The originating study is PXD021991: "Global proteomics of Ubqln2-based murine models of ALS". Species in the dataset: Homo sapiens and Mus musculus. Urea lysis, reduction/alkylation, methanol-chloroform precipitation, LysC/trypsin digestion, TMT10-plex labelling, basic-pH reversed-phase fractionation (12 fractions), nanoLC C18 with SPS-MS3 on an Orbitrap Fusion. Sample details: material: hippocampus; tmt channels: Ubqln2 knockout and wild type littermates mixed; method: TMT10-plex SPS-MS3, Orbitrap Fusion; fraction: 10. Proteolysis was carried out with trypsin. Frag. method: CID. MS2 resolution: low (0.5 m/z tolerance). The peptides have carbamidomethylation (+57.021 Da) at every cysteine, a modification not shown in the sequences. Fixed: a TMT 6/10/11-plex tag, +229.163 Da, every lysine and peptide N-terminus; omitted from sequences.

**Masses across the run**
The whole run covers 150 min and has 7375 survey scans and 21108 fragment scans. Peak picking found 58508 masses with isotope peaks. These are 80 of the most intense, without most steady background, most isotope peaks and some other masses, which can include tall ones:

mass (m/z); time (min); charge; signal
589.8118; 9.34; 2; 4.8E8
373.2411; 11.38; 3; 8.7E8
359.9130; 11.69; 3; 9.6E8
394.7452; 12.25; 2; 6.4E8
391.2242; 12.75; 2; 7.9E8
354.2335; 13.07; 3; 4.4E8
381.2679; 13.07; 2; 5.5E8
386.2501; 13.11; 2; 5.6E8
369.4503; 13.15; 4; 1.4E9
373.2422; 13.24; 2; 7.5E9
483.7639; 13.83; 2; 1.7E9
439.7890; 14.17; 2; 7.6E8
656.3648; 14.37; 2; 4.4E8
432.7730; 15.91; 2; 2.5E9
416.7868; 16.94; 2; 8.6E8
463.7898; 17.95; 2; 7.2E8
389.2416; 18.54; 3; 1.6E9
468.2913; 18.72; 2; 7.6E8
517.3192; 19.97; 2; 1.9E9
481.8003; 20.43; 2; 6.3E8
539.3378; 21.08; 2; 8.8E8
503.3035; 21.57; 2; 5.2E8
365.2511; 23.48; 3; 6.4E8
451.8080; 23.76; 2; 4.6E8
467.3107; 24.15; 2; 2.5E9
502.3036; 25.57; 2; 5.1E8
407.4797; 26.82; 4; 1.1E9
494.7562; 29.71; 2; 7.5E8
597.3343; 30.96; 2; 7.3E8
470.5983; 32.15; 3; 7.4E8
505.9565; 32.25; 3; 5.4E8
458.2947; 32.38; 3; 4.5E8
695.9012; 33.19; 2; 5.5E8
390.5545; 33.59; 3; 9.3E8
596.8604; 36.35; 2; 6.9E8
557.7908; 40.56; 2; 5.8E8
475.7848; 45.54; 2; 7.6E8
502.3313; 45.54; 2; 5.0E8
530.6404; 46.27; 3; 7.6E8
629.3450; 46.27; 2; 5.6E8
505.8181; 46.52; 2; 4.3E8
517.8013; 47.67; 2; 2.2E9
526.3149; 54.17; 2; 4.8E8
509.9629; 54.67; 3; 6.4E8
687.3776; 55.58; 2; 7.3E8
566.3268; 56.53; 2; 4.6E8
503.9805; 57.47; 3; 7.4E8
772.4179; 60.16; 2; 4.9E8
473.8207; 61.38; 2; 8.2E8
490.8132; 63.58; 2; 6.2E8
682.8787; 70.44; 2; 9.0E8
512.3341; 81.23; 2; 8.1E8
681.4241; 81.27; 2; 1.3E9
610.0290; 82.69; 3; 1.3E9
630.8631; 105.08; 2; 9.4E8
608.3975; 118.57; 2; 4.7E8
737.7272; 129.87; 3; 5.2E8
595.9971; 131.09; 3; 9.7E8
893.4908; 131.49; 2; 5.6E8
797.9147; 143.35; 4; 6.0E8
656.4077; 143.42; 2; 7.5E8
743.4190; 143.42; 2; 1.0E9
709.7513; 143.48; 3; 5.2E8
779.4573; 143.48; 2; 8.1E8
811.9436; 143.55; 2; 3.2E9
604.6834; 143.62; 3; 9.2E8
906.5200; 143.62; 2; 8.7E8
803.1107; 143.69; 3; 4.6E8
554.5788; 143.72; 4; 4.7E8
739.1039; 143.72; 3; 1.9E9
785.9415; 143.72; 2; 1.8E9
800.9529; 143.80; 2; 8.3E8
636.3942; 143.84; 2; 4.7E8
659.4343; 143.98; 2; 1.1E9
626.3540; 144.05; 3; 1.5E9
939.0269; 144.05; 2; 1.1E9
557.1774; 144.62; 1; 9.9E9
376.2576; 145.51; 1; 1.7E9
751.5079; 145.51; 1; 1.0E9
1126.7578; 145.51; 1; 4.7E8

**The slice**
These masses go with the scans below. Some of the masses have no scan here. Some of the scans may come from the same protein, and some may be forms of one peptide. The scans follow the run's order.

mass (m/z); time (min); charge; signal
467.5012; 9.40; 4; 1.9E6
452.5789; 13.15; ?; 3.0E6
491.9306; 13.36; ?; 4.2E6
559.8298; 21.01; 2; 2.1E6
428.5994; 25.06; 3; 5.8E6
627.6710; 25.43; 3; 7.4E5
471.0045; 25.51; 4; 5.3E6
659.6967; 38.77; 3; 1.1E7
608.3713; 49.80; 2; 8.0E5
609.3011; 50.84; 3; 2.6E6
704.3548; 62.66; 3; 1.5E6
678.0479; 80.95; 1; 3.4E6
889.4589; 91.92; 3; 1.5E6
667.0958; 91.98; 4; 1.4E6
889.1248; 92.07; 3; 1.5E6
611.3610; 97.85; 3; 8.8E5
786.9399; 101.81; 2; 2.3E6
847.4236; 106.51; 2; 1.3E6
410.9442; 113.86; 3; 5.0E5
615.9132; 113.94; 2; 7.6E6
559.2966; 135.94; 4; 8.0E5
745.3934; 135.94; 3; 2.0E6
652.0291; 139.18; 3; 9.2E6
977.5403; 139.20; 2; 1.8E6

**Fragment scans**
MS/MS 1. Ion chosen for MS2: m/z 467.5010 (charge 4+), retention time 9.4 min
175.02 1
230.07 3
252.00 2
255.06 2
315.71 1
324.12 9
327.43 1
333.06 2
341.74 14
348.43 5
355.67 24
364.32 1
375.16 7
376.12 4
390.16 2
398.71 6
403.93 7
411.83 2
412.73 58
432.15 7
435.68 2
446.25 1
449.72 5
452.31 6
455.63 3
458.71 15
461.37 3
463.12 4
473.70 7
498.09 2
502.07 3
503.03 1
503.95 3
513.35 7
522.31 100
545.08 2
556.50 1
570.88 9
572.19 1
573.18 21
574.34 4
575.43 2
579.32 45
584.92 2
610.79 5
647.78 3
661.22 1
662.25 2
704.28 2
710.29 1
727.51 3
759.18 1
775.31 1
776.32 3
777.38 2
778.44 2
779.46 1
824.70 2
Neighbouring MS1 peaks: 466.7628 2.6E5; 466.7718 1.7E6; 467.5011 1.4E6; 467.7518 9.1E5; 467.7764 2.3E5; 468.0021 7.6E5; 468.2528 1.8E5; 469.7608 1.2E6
Candidate sequences:
1. ASNAHNPPSDRDK | 99%
Marked peaks:
m/z 522.31: y7 2+
m/z 412.73: b6 2+
m/z 579.32: y8 2+
m/z 355.67: b5 2+
m/z 573.18: b4
m/z 324.12: y3 2+
m/z 473.70: y6 2+
m/z 610.79: b10 2+
m/z 574.34: b4 M+1
m/z 461.37: b7 2+
m/z 502.07: b3
m/z 647.78: y9 2+
m/z 503.03: b3 M+1

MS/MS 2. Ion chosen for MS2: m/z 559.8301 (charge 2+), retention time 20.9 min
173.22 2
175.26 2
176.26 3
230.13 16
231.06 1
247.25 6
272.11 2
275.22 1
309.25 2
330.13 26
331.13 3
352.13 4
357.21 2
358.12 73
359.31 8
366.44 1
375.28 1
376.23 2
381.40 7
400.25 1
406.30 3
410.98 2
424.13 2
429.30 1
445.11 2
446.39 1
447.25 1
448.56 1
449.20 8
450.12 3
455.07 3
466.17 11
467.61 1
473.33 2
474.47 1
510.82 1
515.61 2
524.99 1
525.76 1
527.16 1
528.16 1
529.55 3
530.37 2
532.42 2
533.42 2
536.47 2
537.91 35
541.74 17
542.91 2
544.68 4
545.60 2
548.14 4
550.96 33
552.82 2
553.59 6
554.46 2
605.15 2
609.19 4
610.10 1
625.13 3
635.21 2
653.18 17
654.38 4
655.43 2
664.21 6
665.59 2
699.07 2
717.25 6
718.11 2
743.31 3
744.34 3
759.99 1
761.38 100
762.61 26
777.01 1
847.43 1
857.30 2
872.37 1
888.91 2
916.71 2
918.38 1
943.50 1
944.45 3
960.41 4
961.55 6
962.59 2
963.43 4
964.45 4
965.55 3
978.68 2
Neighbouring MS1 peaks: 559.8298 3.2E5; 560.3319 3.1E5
Candidate sequences:
1. QPPTPPPR | 90%
Marked peaks:
m/z 761.38: y7
m/z 358.12: b1
m/z 550.96: prec-H2O 2+
m/z 330.13: a1
m/z 653.18: b4
m/z 466.17: y4
m/z 449.20: y4-NH3
m/z 359.31: b1 M+1
m/z 664.21: y6
m/z 352.13: y3-NH3
m/z 455.07: b2
m/z 944.45: b7
m/z 450.12: y4-NH3 M+1
m/z 743.31: y7-H2O

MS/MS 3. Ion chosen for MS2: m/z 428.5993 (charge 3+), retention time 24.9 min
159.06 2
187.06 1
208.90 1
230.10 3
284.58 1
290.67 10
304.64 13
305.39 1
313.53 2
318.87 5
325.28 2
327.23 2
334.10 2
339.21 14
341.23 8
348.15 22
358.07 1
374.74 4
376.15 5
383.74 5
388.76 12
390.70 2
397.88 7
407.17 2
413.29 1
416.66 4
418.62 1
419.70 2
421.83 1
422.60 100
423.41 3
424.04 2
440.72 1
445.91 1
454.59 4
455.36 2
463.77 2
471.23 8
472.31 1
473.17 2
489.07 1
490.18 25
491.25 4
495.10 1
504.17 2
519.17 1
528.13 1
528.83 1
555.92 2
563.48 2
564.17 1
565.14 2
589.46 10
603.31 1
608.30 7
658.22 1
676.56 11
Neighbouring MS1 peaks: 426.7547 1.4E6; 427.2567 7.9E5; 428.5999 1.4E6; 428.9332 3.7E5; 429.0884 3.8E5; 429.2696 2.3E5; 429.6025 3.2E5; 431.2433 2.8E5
Candidate sequences:
1. QIHSVNK | 99%
Marked peaks:
m/z 422.60: prec-H2O 3+
m/z 490.18: y2
m/z 348.15: b4 2+
m/z 304.64: b3 2+
m/z 388.76: b5-H2O 2+
m/z 676.56: y4
m/z 589.46: y3
m/z 471.23: b2
m/z 397.88: b5 2+
m/z 608.30: b3
m/z 376.15: y1
m/z 491.25: y2 M+1
m/z 463.77: y6 2+
m/z 407.17: y5 2+
m/z 472.31: b2 M+1

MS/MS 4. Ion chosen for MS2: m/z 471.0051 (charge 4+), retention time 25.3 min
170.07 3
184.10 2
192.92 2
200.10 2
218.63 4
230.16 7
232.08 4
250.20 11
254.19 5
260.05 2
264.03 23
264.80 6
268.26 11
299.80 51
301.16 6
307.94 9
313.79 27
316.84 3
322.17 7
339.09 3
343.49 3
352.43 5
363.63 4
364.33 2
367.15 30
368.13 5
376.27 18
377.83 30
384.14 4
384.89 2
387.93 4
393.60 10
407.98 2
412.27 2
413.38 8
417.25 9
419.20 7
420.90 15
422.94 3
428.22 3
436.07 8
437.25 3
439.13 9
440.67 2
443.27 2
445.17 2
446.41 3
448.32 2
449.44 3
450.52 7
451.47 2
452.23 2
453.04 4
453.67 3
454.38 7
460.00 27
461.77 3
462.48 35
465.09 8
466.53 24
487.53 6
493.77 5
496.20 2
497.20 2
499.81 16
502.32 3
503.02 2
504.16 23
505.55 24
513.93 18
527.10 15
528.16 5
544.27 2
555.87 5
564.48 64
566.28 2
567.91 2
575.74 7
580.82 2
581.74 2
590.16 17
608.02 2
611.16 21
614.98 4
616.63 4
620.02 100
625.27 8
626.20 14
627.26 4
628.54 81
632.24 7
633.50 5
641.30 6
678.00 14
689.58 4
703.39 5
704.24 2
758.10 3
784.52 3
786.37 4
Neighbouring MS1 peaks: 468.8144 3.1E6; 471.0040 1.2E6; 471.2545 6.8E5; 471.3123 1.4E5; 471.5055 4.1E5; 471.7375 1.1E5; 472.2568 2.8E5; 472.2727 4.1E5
Candidate sequences:
1. HCVQTWHAQQK | 99%
Marked peaks:
m/z 628.54: y8 2+
m/z 564.48: y7 2+
m/z 377.83: b4 2+
m/z 367.15: b1
m/z 460.00: b9 3+
m/z 313.79: b3 2+
m/z 466.53: prec-H2O 4+
m/z 504.16: y2
m/z 264.03: b2 2+
m/z 376.27: y1
m/z 513.93: y6 2+
m/z 590.16: b7 2+
m/z 420.90: y5 2+
m/z 527.10: b2
m/z 678.00: y9 2+
m/z 626.20: b3
m/z 393.60: b7 3+
m/z 417.25: b8 3+
m/z 632.24: y3
m/z 368.13: b1 M+1
m/z 703.39: y4
m/z 528.16: b2 M+1
m/z 627.26: b3 M+1
m/z 339.09: a1
m/z 704.24: y4 M+1

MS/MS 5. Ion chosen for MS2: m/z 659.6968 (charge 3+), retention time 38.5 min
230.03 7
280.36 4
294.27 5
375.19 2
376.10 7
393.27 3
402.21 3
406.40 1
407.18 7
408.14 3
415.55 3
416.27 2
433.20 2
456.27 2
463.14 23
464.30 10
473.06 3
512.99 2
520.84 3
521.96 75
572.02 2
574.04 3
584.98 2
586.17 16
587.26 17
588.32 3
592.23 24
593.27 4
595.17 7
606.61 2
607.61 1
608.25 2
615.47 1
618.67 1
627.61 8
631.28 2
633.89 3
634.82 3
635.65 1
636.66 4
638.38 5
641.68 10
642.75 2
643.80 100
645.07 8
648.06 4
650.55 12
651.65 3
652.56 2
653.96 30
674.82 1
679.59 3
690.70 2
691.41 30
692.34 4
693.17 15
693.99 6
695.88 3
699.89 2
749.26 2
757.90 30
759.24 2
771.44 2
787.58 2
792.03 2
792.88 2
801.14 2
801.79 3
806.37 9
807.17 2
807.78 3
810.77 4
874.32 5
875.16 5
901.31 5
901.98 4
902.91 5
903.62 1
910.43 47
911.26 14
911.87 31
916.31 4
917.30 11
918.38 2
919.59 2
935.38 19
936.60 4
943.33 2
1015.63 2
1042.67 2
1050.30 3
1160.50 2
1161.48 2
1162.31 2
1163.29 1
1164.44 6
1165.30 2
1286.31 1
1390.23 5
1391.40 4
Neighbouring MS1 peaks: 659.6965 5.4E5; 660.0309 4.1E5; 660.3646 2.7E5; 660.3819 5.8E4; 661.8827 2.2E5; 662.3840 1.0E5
Candidate sequences:
1. KPENDEDVESK | 99%
Marked peaks:
m/z 643.80: b7 2+
m/z 521.96: b5 2+
m/z 910.43: b4-NH3
m/z 653.96: prec-H2O 3+
m/z 691.41: y4
m/z 757.90: b9 2+
m/z 592.23: y3
m/z 463.14: y2
m/z 935.38: y6
m/z 587.26: b1
m/z 586.17: b6 2+
m/z 693.17: b8 2+
m/z 911.26: b4-NH3 M+1
m/z 917.30: y6-H2O
m/z 806.37: y5
m/z 407.18: b3 2+
m/z 376.10: y1
m/z 1164.44: y8
m/z 294.27: b1 2+
m/z 692.34: y4 M+1
m/z 593.27: y3 M+1
m/z 1050.30: y7
m/z 695.88: y10 2+
m/z 588.32: b1 M+1
m/z 807.17: y5 M+1
m/z 918.38: y6-H2O M+1
m/z 1165.30: y8 M+1

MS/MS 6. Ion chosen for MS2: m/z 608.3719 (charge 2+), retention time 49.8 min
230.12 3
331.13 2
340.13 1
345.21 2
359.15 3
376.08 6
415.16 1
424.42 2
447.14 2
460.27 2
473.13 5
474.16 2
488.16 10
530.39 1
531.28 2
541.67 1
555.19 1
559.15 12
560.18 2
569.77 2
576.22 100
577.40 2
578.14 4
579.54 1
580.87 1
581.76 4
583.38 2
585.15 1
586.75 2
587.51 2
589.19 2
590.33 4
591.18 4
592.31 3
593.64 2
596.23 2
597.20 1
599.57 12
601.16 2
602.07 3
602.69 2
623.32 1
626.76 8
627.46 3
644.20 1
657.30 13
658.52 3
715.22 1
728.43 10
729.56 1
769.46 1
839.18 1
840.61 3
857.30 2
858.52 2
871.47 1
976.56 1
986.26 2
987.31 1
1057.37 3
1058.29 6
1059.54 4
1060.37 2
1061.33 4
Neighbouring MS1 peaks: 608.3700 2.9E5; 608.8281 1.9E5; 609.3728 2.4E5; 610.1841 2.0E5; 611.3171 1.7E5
Candidate sequences:
1. EEAPLAK | 95%
Marked peaks:
m/z 657.30: y4
m/z 599.57: prec-H2O 2+
m/z 559.15: b3
m/z 488.16: b2
m/z 728.43: y5
m/z 376.08: y1
m/z 447.14: y2
m/z 857.30: y6
m/z 729.56: y5 M+1

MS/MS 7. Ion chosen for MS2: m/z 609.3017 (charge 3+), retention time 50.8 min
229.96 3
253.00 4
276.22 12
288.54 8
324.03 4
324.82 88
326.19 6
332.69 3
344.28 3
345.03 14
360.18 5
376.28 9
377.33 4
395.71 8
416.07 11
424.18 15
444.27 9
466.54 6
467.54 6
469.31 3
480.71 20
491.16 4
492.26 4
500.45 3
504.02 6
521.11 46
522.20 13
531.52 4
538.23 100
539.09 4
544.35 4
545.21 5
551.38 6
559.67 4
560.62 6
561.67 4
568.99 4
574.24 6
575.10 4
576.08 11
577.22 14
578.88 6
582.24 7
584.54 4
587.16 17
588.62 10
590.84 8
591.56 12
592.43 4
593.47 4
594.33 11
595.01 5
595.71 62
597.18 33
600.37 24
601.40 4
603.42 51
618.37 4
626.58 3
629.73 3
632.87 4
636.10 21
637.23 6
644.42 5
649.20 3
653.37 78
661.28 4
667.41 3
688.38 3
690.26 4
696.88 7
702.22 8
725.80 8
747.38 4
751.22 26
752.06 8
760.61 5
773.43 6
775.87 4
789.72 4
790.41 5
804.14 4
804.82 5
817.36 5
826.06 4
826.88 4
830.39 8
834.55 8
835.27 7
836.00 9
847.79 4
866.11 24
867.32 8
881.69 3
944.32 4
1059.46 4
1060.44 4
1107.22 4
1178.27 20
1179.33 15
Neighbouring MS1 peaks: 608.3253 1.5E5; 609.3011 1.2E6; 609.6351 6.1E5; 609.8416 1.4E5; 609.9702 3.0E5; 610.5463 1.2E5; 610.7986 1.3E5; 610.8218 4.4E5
Candidate sequences:
1. RFDAAGLDDDSTGTR | 99%
Marked peaks:
m/z 538.23: b8 2+
m/z 324.82: b3 2+
m/z 653.37: b10 2+
m/z 595.71: b9 2+
m/z 603.42: prec-H2O 3+
m/z 521.11: y5
m/z 751.22: y7
m/z 866.11: y8
m/z 636.10: y6
m/z 1178.27: y12
m/z 480.71: b7 2+
m/z 587.16: b9-NH3 2+ or b9-H2O 2+
m/z 1179.33: y12 M+1
m/z 424.18: b6 2+
m/z 522.20: y5 M+1
m/z 276.22: y2
m/z 416.07: y4-H2O
m/z 376.28: y7 2+
m/z 752.06: y7 M+1
m/z 637.23: y6 M+1
m/z 790.41: b5
m/z 1107.22: y11

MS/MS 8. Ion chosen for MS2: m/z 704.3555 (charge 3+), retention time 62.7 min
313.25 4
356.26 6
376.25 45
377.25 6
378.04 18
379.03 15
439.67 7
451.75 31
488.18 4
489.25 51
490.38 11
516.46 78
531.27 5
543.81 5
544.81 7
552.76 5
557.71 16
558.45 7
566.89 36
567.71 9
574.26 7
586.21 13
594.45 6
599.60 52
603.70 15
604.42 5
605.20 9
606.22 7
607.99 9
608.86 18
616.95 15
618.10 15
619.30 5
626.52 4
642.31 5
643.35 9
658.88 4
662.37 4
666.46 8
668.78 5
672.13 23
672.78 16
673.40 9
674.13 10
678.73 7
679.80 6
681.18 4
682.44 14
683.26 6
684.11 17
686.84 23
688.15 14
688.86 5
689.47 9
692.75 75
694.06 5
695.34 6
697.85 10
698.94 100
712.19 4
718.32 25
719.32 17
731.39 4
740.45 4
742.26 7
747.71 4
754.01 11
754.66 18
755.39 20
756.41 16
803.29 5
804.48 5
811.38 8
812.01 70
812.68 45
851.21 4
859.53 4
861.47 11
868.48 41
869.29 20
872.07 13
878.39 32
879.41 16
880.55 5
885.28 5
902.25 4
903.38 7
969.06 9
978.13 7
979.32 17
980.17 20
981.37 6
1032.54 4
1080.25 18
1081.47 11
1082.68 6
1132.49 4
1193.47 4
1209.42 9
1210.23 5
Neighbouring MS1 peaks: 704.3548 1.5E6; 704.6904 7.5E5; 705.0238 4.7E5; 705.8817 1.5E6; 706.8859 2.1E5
Candidate sequences:
1. DATTHFETTCNDIK | 99%
Marked peaks:
m/z 516.46: b7 2+
m/z 812.01: b12 2+
m/z 489.25: y2
m/z 376.25: y1
m/z 868.48: b13 2+
m/z 566.89: b8 2+
m/z 878.39: y5
m/z 451.75: b6 2+
m/z 718.32: y4
m/z 755.39: b5
m/z 378.04: b5 2+
m/z 754.66: b11 2+
m/z 979.32: y6
m/z 557.71: b8-H2O 2+
m/z 879.41: y5 M+1
m/z 586.21: y3-H2O
m/z 490.38: y2 M+1
m/z 605.20: y8 2+
m/z 1209.42: y8
m/z 678.73: y9 2+
m/z 377.25: y1 M+1
m/z 604.42: y3
m/z 1210.23: y8 M+1
m/z 1132.49: b8
m/z 902.25: b6

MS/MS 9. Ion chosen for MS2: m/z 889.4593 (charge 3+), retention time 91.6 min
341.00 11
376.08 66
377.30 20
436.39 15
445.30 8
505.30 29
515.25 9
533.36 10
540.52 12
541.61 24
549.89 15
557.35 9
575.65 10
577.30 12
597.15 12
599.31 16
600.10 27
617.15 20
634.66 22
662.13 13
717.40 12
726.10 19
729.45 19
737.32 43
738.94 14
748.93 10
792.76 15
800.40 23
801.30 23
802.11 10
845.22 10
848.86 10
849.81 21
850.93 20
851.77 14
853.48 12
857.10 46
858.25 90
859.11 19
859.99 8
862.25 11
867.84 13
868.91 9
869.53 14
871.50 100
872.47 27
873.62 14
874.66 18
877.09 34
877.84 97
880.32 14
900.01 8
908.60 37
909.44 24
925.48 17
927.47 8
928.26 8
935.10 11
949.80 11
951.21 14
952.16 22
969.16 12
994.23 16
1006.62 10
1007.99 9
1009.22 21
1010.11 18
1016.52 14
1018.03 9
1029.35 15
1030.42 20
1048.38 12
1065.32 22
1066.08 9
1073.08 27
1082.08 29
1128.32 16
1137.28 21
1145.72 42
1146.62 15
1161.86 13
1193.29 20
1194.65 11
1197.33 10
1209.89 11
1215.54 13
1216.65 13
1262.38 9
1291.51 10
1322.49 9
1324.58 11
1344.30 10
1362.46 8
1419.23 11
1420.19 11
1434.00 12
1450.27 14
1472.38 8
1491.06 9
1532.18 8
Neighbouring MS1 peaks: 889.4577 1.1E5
Candidate sequences:
1. LSEVAAAGTSVQEQNTTDEEK isolated at M+1 | 99%
Marked peaks:
m/z 871.50: b7
m/z 858.25: b15 2+
m/z 376.08: y1
m/z 737.32: b13 2+
m/z 1145.72: b20 2+
m/z 908.60: b16 2+
m/z 505.30: y2
m/z 872.47: b7 M+1
m/z 800.40: b6
m/z 1065.32: y7
m/z 729.45: b5
m/z 726.10: y10 2+
m/z 1016.52: b18 2+
m/z 869.53: y13 2+
m/z 1215.54: b11
m/z 1216.65: b11 M+1
m/z 853.48: b7-H2O
m/z 969.16: y16 2+
m/z 1322.49: y9

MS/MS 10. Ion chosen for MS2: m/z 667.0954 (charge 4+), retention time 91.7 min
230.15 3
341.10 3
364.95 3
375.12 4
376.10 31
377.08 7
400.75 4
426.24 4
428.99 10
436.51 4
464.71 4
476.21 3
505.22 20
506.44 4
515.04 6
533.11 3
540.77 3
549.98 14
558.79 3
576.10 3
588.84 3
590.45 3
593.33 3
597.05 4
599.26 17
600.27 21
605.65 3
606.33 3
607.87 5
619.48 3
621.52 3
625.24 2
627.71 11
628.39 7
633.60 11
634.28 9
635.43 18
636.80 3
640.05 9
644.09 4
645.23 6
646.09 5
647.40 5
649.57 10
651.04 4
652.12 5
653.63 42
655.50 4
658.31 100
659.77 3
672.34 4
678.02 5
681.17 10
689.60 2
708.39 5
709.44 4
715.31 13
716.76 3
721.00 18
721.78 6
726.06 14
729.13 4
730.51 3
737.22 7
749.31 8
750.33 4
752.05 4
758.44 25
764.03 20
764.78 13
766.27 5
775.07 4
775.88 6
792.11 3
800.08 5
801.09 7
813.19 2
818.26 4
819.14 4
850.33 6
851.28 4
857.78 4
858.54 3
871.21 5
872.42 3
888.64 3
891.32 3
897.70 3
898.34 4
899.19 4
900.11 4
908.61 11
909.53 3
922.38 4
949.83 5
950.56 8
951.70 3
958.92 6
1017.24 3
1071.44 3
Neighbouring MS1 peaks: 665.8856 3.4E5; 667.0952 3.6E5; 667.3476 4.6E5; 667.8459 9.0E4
Candidate sequences:
1. LSEVAAAGTSVQEQNTTDEEK | 99%
Marked peaks:
m/z 658.31: b4
m/z 376.10: y1
m/z 505.22: y2
m/z 599.26: b11-H2O 2+
m/z 549.98: b10-H2O 2+
m/z 726.06: y10 2+
m/z 908.61: b16 2+
m/z 634.28: y3
m/z 749.31: y4
m/z 377.08: y1 M+1
m/z 850.33: y5
m/z 750.33: y4 M+1
m/z 851.28: y5 M+1

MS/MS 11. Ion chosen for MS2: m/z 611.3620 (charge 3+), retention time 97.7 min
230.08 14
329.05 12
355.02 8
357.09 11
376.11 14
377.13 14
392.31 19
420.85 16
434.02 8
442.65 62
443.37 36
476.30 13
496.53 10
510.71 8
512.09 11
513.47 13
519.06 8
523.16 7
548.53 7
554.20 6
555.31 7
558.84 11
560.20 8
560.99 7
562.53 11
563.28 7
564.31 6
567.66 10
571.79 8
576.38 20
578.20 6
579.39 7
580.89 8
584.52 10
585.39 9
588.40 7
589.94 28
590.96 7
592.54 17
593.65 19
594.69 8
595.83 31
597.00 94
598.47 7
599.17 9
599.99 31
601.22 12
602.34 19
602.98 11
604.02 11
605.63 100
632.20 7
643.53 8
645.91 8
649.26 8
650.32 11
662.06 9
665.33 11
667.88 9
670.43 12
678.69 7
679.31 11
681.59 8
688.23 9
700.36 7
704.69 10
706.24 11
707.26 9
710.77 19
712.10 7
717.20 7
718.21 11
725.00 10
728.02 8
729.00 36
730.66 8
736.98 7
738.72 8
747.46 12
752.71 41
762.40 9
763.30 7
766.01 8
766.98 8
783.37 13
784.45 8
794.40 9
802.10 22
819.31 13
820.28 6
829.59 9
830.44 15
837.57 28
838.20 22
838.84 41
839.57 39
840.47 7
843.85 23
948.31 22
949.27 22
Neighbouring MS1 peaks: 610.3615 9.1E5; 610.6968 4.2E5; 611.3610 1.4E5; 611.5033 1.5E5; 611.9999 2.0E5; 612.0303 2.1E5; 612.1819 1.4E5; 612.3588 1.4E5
Candidate sequences:
1. FVETIETPKPGR | 95%
Marked peaks:
m/z 605.63: prec-H2O 3+
m/z 442.65: y6 2+
m/z 752.71: b9 2+
m/z 476.30: b2
m/z 783.37: y5
m/z 329.05: y3
m/z 829.59: b11 2+
m/z 784.45: y5 M+1

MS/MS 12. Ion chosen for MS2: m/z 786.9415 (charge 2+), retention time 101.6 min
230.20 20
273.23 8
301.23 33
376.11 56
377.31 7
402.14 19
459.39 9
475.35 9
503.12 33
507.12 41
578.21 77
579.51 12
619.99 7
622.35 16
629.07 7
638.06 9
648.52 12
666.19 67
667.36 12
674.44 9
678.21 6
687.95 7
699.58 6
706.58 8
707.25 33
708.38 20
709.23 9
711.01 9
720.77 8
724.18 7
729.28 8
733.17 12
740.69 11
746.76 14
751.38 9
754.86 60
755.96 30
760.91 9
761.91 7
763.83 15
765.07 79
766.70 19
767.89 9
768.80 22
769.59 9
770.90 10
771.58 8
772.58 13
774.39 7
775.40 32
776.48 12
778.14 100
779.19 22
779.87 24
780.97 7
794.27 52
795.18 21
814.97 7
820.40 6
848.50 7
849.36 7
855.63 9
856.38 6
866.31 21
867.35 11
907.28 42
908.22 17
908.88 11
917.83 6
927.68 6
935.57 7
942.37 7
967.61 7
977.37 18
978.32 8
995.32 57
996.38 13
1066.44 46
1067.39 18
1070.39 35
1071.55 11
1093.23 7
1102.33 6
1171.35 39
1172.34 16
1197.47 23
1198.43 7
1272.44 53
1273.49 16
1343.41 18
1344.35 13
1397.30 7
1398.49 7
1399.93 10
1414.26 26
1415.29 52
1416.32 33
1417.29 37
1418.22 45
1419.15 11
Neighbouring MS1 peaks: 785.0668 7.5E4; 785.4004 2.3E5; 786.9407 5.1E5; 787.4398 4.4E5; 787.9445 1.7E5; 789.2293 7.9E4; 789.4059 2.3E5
Candidate sequences:
1. ATTYLSEAMK | 99%
Marked peaks:
m/z 778.14: prec-H2O 2+
m/z 578.21: y3
m/z 666.19: b4
m/z 995.32: b7
m/z 376.11: y1
m/z 1272.44: y9
m/z 794.27: y5
m/z 1066.44: b8
m/z 907.28: y6
m/z 507.12: y2
m/z 1171.35: y8
m/z 1070.39: y7
m/z 707.25: y4
m/z 503.12: b3
m/z 301.23: b1
m/z 1197.47: b9
m/z 795.18: y5 M+1
m/z 866.31: b6
m/z 708.38: y4 M+1
m/z 402.14: b2
m/z 977.37: b7-H2O
m/z 1067.39: b8 M+1
m/z 908.22: y6 M+1
m/z 1273.49: y9 M+1
m/z 1172.34: y8 M+1
m/z 996.38: b7 M+1
m/z 667.36: b4 M+1
m/z 1071.55: y7 M+1
m/z 867.35: b6 M+1
m/z 978.32: b7-H2O M+1
m/z 377.31: y1 M+1
m/z 1198.43: b9 M+1

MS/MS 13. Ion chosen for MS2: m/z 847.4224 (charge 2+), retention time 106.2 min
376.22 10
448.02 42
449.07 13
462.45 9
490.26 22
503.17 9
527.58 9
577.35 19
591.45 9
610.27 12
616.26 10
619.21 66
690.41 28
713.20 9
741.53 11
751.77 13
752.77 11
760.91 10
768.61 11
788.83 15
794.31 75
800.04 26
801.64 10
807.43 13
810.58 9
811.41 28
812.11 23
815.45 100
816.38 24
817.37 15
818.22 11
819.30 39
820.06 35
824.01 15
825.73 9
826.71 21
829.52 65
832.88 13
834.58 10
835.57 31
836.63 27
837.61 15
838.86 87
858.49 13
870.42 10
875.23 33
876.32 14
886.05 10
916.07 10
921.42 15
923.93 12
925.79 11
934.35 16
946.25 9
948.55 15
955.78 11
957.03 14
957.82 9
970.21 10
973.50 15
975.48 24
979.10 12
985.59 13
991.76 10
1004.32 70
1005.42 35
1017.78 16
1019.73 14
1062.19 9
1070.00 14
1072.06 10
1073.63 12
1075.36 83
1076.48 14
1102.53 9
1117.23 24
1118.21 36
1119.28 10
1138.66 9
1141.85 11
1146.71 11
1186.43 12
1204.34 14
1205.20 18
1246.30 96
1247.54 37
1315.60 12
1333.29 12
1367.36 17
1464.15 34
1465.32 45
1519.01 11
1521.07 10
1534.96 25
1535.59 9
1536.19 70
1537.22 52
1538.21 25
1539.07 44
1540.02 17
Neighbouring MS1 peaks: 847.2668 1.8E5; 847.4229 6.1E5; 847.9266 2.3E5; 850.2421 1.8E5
Candidate sequences:
1. PYEAENAIESWR | 99%
Marked peaks:
m/z 1246.30: b9
m/z 1075.36: y9
m/z 1004.32: y8
m/z 619.21: b3
m/z 448.02: y3
m/z 819.30: b5
m/z 1005.42: y8 M+1
m/z 875.23: y7
m/z 690.41: y5 or b4
m/z 1117.23: b8
m/z 490.26: b2
m/z 1367.36: y11
m/z 1076.48: y9 M+1
m/z 1204.34: y10
m/z 876.32: y7 M+1
m/z 449.07: y3 M+1
m/z 1186.43: y10-H2O

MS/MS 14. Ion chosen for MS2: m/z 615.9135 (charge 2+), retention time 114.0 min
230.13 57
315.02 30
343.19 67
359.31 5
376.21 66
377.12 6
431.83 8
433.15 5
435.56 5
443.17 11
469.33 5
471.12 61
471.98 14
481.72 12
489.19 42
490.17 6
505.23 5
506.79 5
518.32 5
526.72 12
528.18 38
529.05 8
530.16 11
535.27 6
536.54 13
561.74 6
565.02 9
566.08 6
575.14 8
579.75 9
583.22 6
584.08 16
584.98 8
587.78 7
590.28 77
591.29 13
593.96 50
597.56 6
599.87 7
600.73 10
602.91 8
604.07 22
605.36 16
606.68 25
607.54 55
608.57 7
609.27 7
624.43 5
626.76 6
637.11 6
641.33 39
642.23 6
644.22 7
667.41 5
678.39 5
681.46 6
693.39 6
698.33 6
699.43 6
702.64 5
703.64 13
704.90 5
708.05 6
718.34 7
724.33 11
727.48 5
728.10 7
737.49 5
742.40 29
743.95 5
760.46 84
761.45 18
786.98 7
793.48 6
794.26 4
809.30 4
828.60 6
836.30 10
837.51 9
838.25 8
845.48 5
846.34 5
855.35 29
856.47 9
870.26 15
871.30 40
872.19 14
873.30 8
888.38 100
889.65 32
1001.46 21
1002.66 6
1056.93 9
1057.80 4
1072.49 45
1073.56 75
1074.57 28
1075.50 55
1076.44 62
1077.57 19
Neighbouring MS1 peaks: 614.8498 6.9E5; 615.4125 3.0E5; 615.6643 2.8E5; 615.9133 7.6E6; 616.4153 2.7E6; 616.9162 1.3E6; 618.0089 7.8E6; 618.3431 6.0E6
Candidate sequences:
1. LQGLTLK | 98%
Marked peaks:
m/z 888.38: y6
m/z 760.46: y5
m/z 590.28: y3
m/z 343.19: b1
m/z 376.21: y1
m/z 471.12: b2
m/z 489.19: y2
m/z 641.33: b4
m/z 528.18: b3
m/z 315.02: a1
m/z 742.40: b5
m/z 855.35: b6
m/z 606.68: prec-H2O 2+
m/z 761.45: y5 M+1
m/z 471.98: b2 M+1
m/z 591.29: y3 M+1
m/z 724.33: b5-H2O
m/z 443.17: a2
m/z 856.47: b6 M+1
m/z 529.05: b3 M+1
m/z 377.12: y1 M+1
m/z 642.23: b4 M+1
m/z 490.17: y2 M+1

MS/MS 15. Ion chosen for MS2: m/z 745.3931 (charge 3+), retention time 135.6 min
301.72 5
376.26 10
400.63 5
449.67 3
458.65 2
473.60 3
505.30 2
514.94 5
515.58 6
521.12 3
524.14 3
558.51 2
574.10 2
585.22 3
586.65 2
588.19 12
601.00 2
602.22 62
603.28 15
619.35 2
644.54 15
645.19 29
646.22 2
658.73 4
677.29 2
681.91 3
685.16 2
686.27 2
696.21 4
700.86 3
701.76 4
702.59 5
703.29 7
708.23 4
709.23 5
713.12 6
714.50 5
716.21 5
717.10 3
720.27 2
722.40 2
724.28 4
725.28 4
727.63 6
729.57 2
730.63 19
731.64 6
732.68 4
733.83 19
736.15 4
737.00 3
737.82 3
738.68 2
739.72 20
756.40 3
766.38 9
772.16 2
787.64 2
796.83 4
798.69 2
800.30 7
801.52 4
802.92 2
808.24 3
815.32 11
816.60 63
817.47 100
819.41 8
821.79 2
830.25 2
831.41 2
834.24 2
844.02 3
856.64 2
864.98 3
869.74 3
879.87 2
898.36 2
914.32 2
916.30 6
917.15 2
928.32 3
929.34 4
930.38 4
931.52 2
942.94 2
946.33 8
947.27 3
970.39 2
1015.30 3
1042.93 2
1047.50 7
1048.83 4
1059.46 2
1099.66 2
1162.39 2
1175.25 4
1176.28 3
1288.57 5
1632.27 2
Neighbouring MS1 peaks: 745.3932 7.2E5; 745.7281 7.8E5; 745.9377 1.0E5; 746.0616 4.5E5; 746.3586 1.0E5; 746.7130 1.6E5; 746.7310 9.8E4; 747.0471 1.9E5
Candidate sequences:
1. DLEEVTMQLQDTPEK | 99%
Marked peaks:
m/z 816.60: b12 2+
m/z 602.22: y3
m/z 645.19: b9 2+
m/z 739.72: prec-H2O 3+
m/z 603.28: y3 M+1
m/z 588.19: b8 2+
m/z 815.32: b5
m/z 376.26: y1
m/z 766.38: b11 2+
m/z 946.33: y6
m/z 703.29: y4
m/z 800.30: y5-H2O
m/z 1047.50: b7
m/z 916.30: b6
m/z 1288.57: b9
m/z 716.21: b4
m/z 947.27: y6 M+1
m/z 717.10: b4 M+1
m/z 505.30: y2
m/z 917.15: b6 M+1
m/z 1059.46: y7

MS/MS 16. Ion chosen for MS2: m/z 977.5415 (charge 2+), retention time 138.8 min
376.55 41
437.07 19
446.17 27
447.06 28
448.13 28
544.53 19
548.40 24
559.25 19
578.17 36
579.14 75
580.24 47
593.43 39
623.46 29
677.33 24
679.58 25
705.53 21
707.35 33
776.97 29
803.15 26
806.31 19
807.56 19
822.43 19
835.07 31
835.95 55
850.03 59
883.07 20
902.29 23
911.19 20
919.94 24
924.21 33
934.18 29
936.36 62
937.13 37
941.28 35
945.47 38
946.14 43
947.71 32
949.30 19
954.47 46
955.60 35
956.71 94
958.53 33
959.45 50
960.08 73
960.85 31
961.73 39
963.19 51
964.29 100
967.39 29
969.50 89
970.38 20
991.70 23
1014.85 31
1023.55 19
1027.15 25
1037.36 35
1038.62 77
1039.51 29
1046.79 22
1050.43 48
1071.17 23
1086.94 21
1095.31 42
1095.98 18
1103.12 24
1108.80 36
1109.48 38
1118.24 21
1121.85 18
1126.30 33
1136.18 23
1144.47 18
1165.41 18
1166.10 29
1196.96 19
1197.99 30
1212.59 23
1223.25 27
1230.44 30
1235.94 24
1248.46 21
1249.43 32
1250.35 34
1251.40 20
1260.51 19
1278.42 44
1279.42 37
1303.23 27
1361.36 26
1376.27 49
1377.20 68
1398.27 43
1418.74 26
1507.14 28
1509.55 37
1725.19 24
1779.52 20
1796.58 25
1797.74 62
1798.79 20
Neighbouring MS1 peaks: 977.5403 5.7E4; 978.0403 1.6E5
Candidate sequences:
1. SEFLQESNLVMAK | 90%
Marked peaks:
m/z 1050.43: b7
m/z 593.43: b3
m/z 945.47: b6-H2O
m/z 578.17: y3
m/z 446.17: b2
m/z 677.33: y4
m/z 991.70: y7
m/z 1248.46: y9
m/z 1260.51: b9-NH3

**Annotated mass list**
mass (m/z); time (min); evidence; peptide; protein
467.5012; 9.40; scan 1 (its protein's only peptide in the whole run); ASNAHNPPSDRDK; Slc16a7 (rests on one peptide)
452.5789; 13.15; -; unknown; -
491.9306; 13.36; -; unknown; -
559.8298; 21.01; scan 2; QPPTPPPR; Arhgef17
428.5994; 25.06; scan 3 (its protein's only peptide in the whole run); QIHSVNK; R3hdm1 (rests on one peptide)
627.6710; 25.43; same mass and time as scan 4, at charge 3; HCVQTWHAQQK; Arhgef17
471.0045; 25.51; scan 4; HCVQTWHAQQK; Arhgef17
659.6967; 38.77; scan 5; KPENDEDVESK; Slc39a6
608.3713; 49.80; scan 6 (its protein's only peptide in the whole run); EEAPLAK; Mtmr3 (rests on one peptide)
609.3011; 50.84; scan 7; RFDAAGLDDDSTGTR; Arhgef17
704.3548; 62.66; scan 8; DATTHFETTCNDIK; Gdi1
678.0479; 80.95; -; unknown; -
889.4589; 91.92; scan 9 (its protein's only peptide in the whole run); LSEVAAAGTSVQEQNTTDEEK isolated at M+1; Clec16a (rests on one peptide)
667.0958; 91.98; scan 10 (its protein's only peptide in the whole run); LSEVAAAGTSVQEQNTTDEEK; Clec16a (rests on one peptide)
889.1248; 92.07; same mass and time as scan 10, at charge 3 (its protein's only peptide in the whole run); LSEVAAAGTSVQEQNTTDEEK; Clec16a (rests on one peptide)
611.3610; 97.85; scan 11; FVETIETPKPGR; Slc39a6
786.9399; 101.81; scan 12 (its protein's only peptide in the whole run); ATTYLSEAMK; Nrbf2 (rests on one peptide)
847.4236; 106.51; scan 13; PYEAENAIESWR; Capza2
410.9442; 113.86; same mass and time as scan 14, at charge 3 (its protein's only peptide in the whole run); LQGLTLK; Grid1 (rests on one peptide)
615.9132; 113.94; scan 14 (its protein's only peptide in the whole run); LQGLTLK; Grid1 (rests on one peptide)
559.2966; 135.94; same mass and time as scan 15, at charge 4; DLEEVTMQLQDTPEK; Gabbr2
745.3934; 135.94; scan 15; DLEEVTMQLQDTPEK; Gabbr2
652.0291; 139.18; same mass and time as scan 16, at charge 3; SEFLQESNLVMAK; Ttc7b
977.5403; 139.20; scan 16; SEFLQESNLVMAK; Ttc7b

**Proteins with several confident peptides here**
- Scans 2, 4 and 7: 3 peptides of Rho guanine nucleotide exchange factor 17 (Arhgef17, Q80U35). These scans cover residues 88-102, 167-174 and 1126-1136 of its 2057 residues.
- Scans 5 and 11: 2 peptides of Zinc transporter ZIP6 (Slc39a6, Q8C145). These scans cover residues 208-219 and 467-477 of its 765 residues.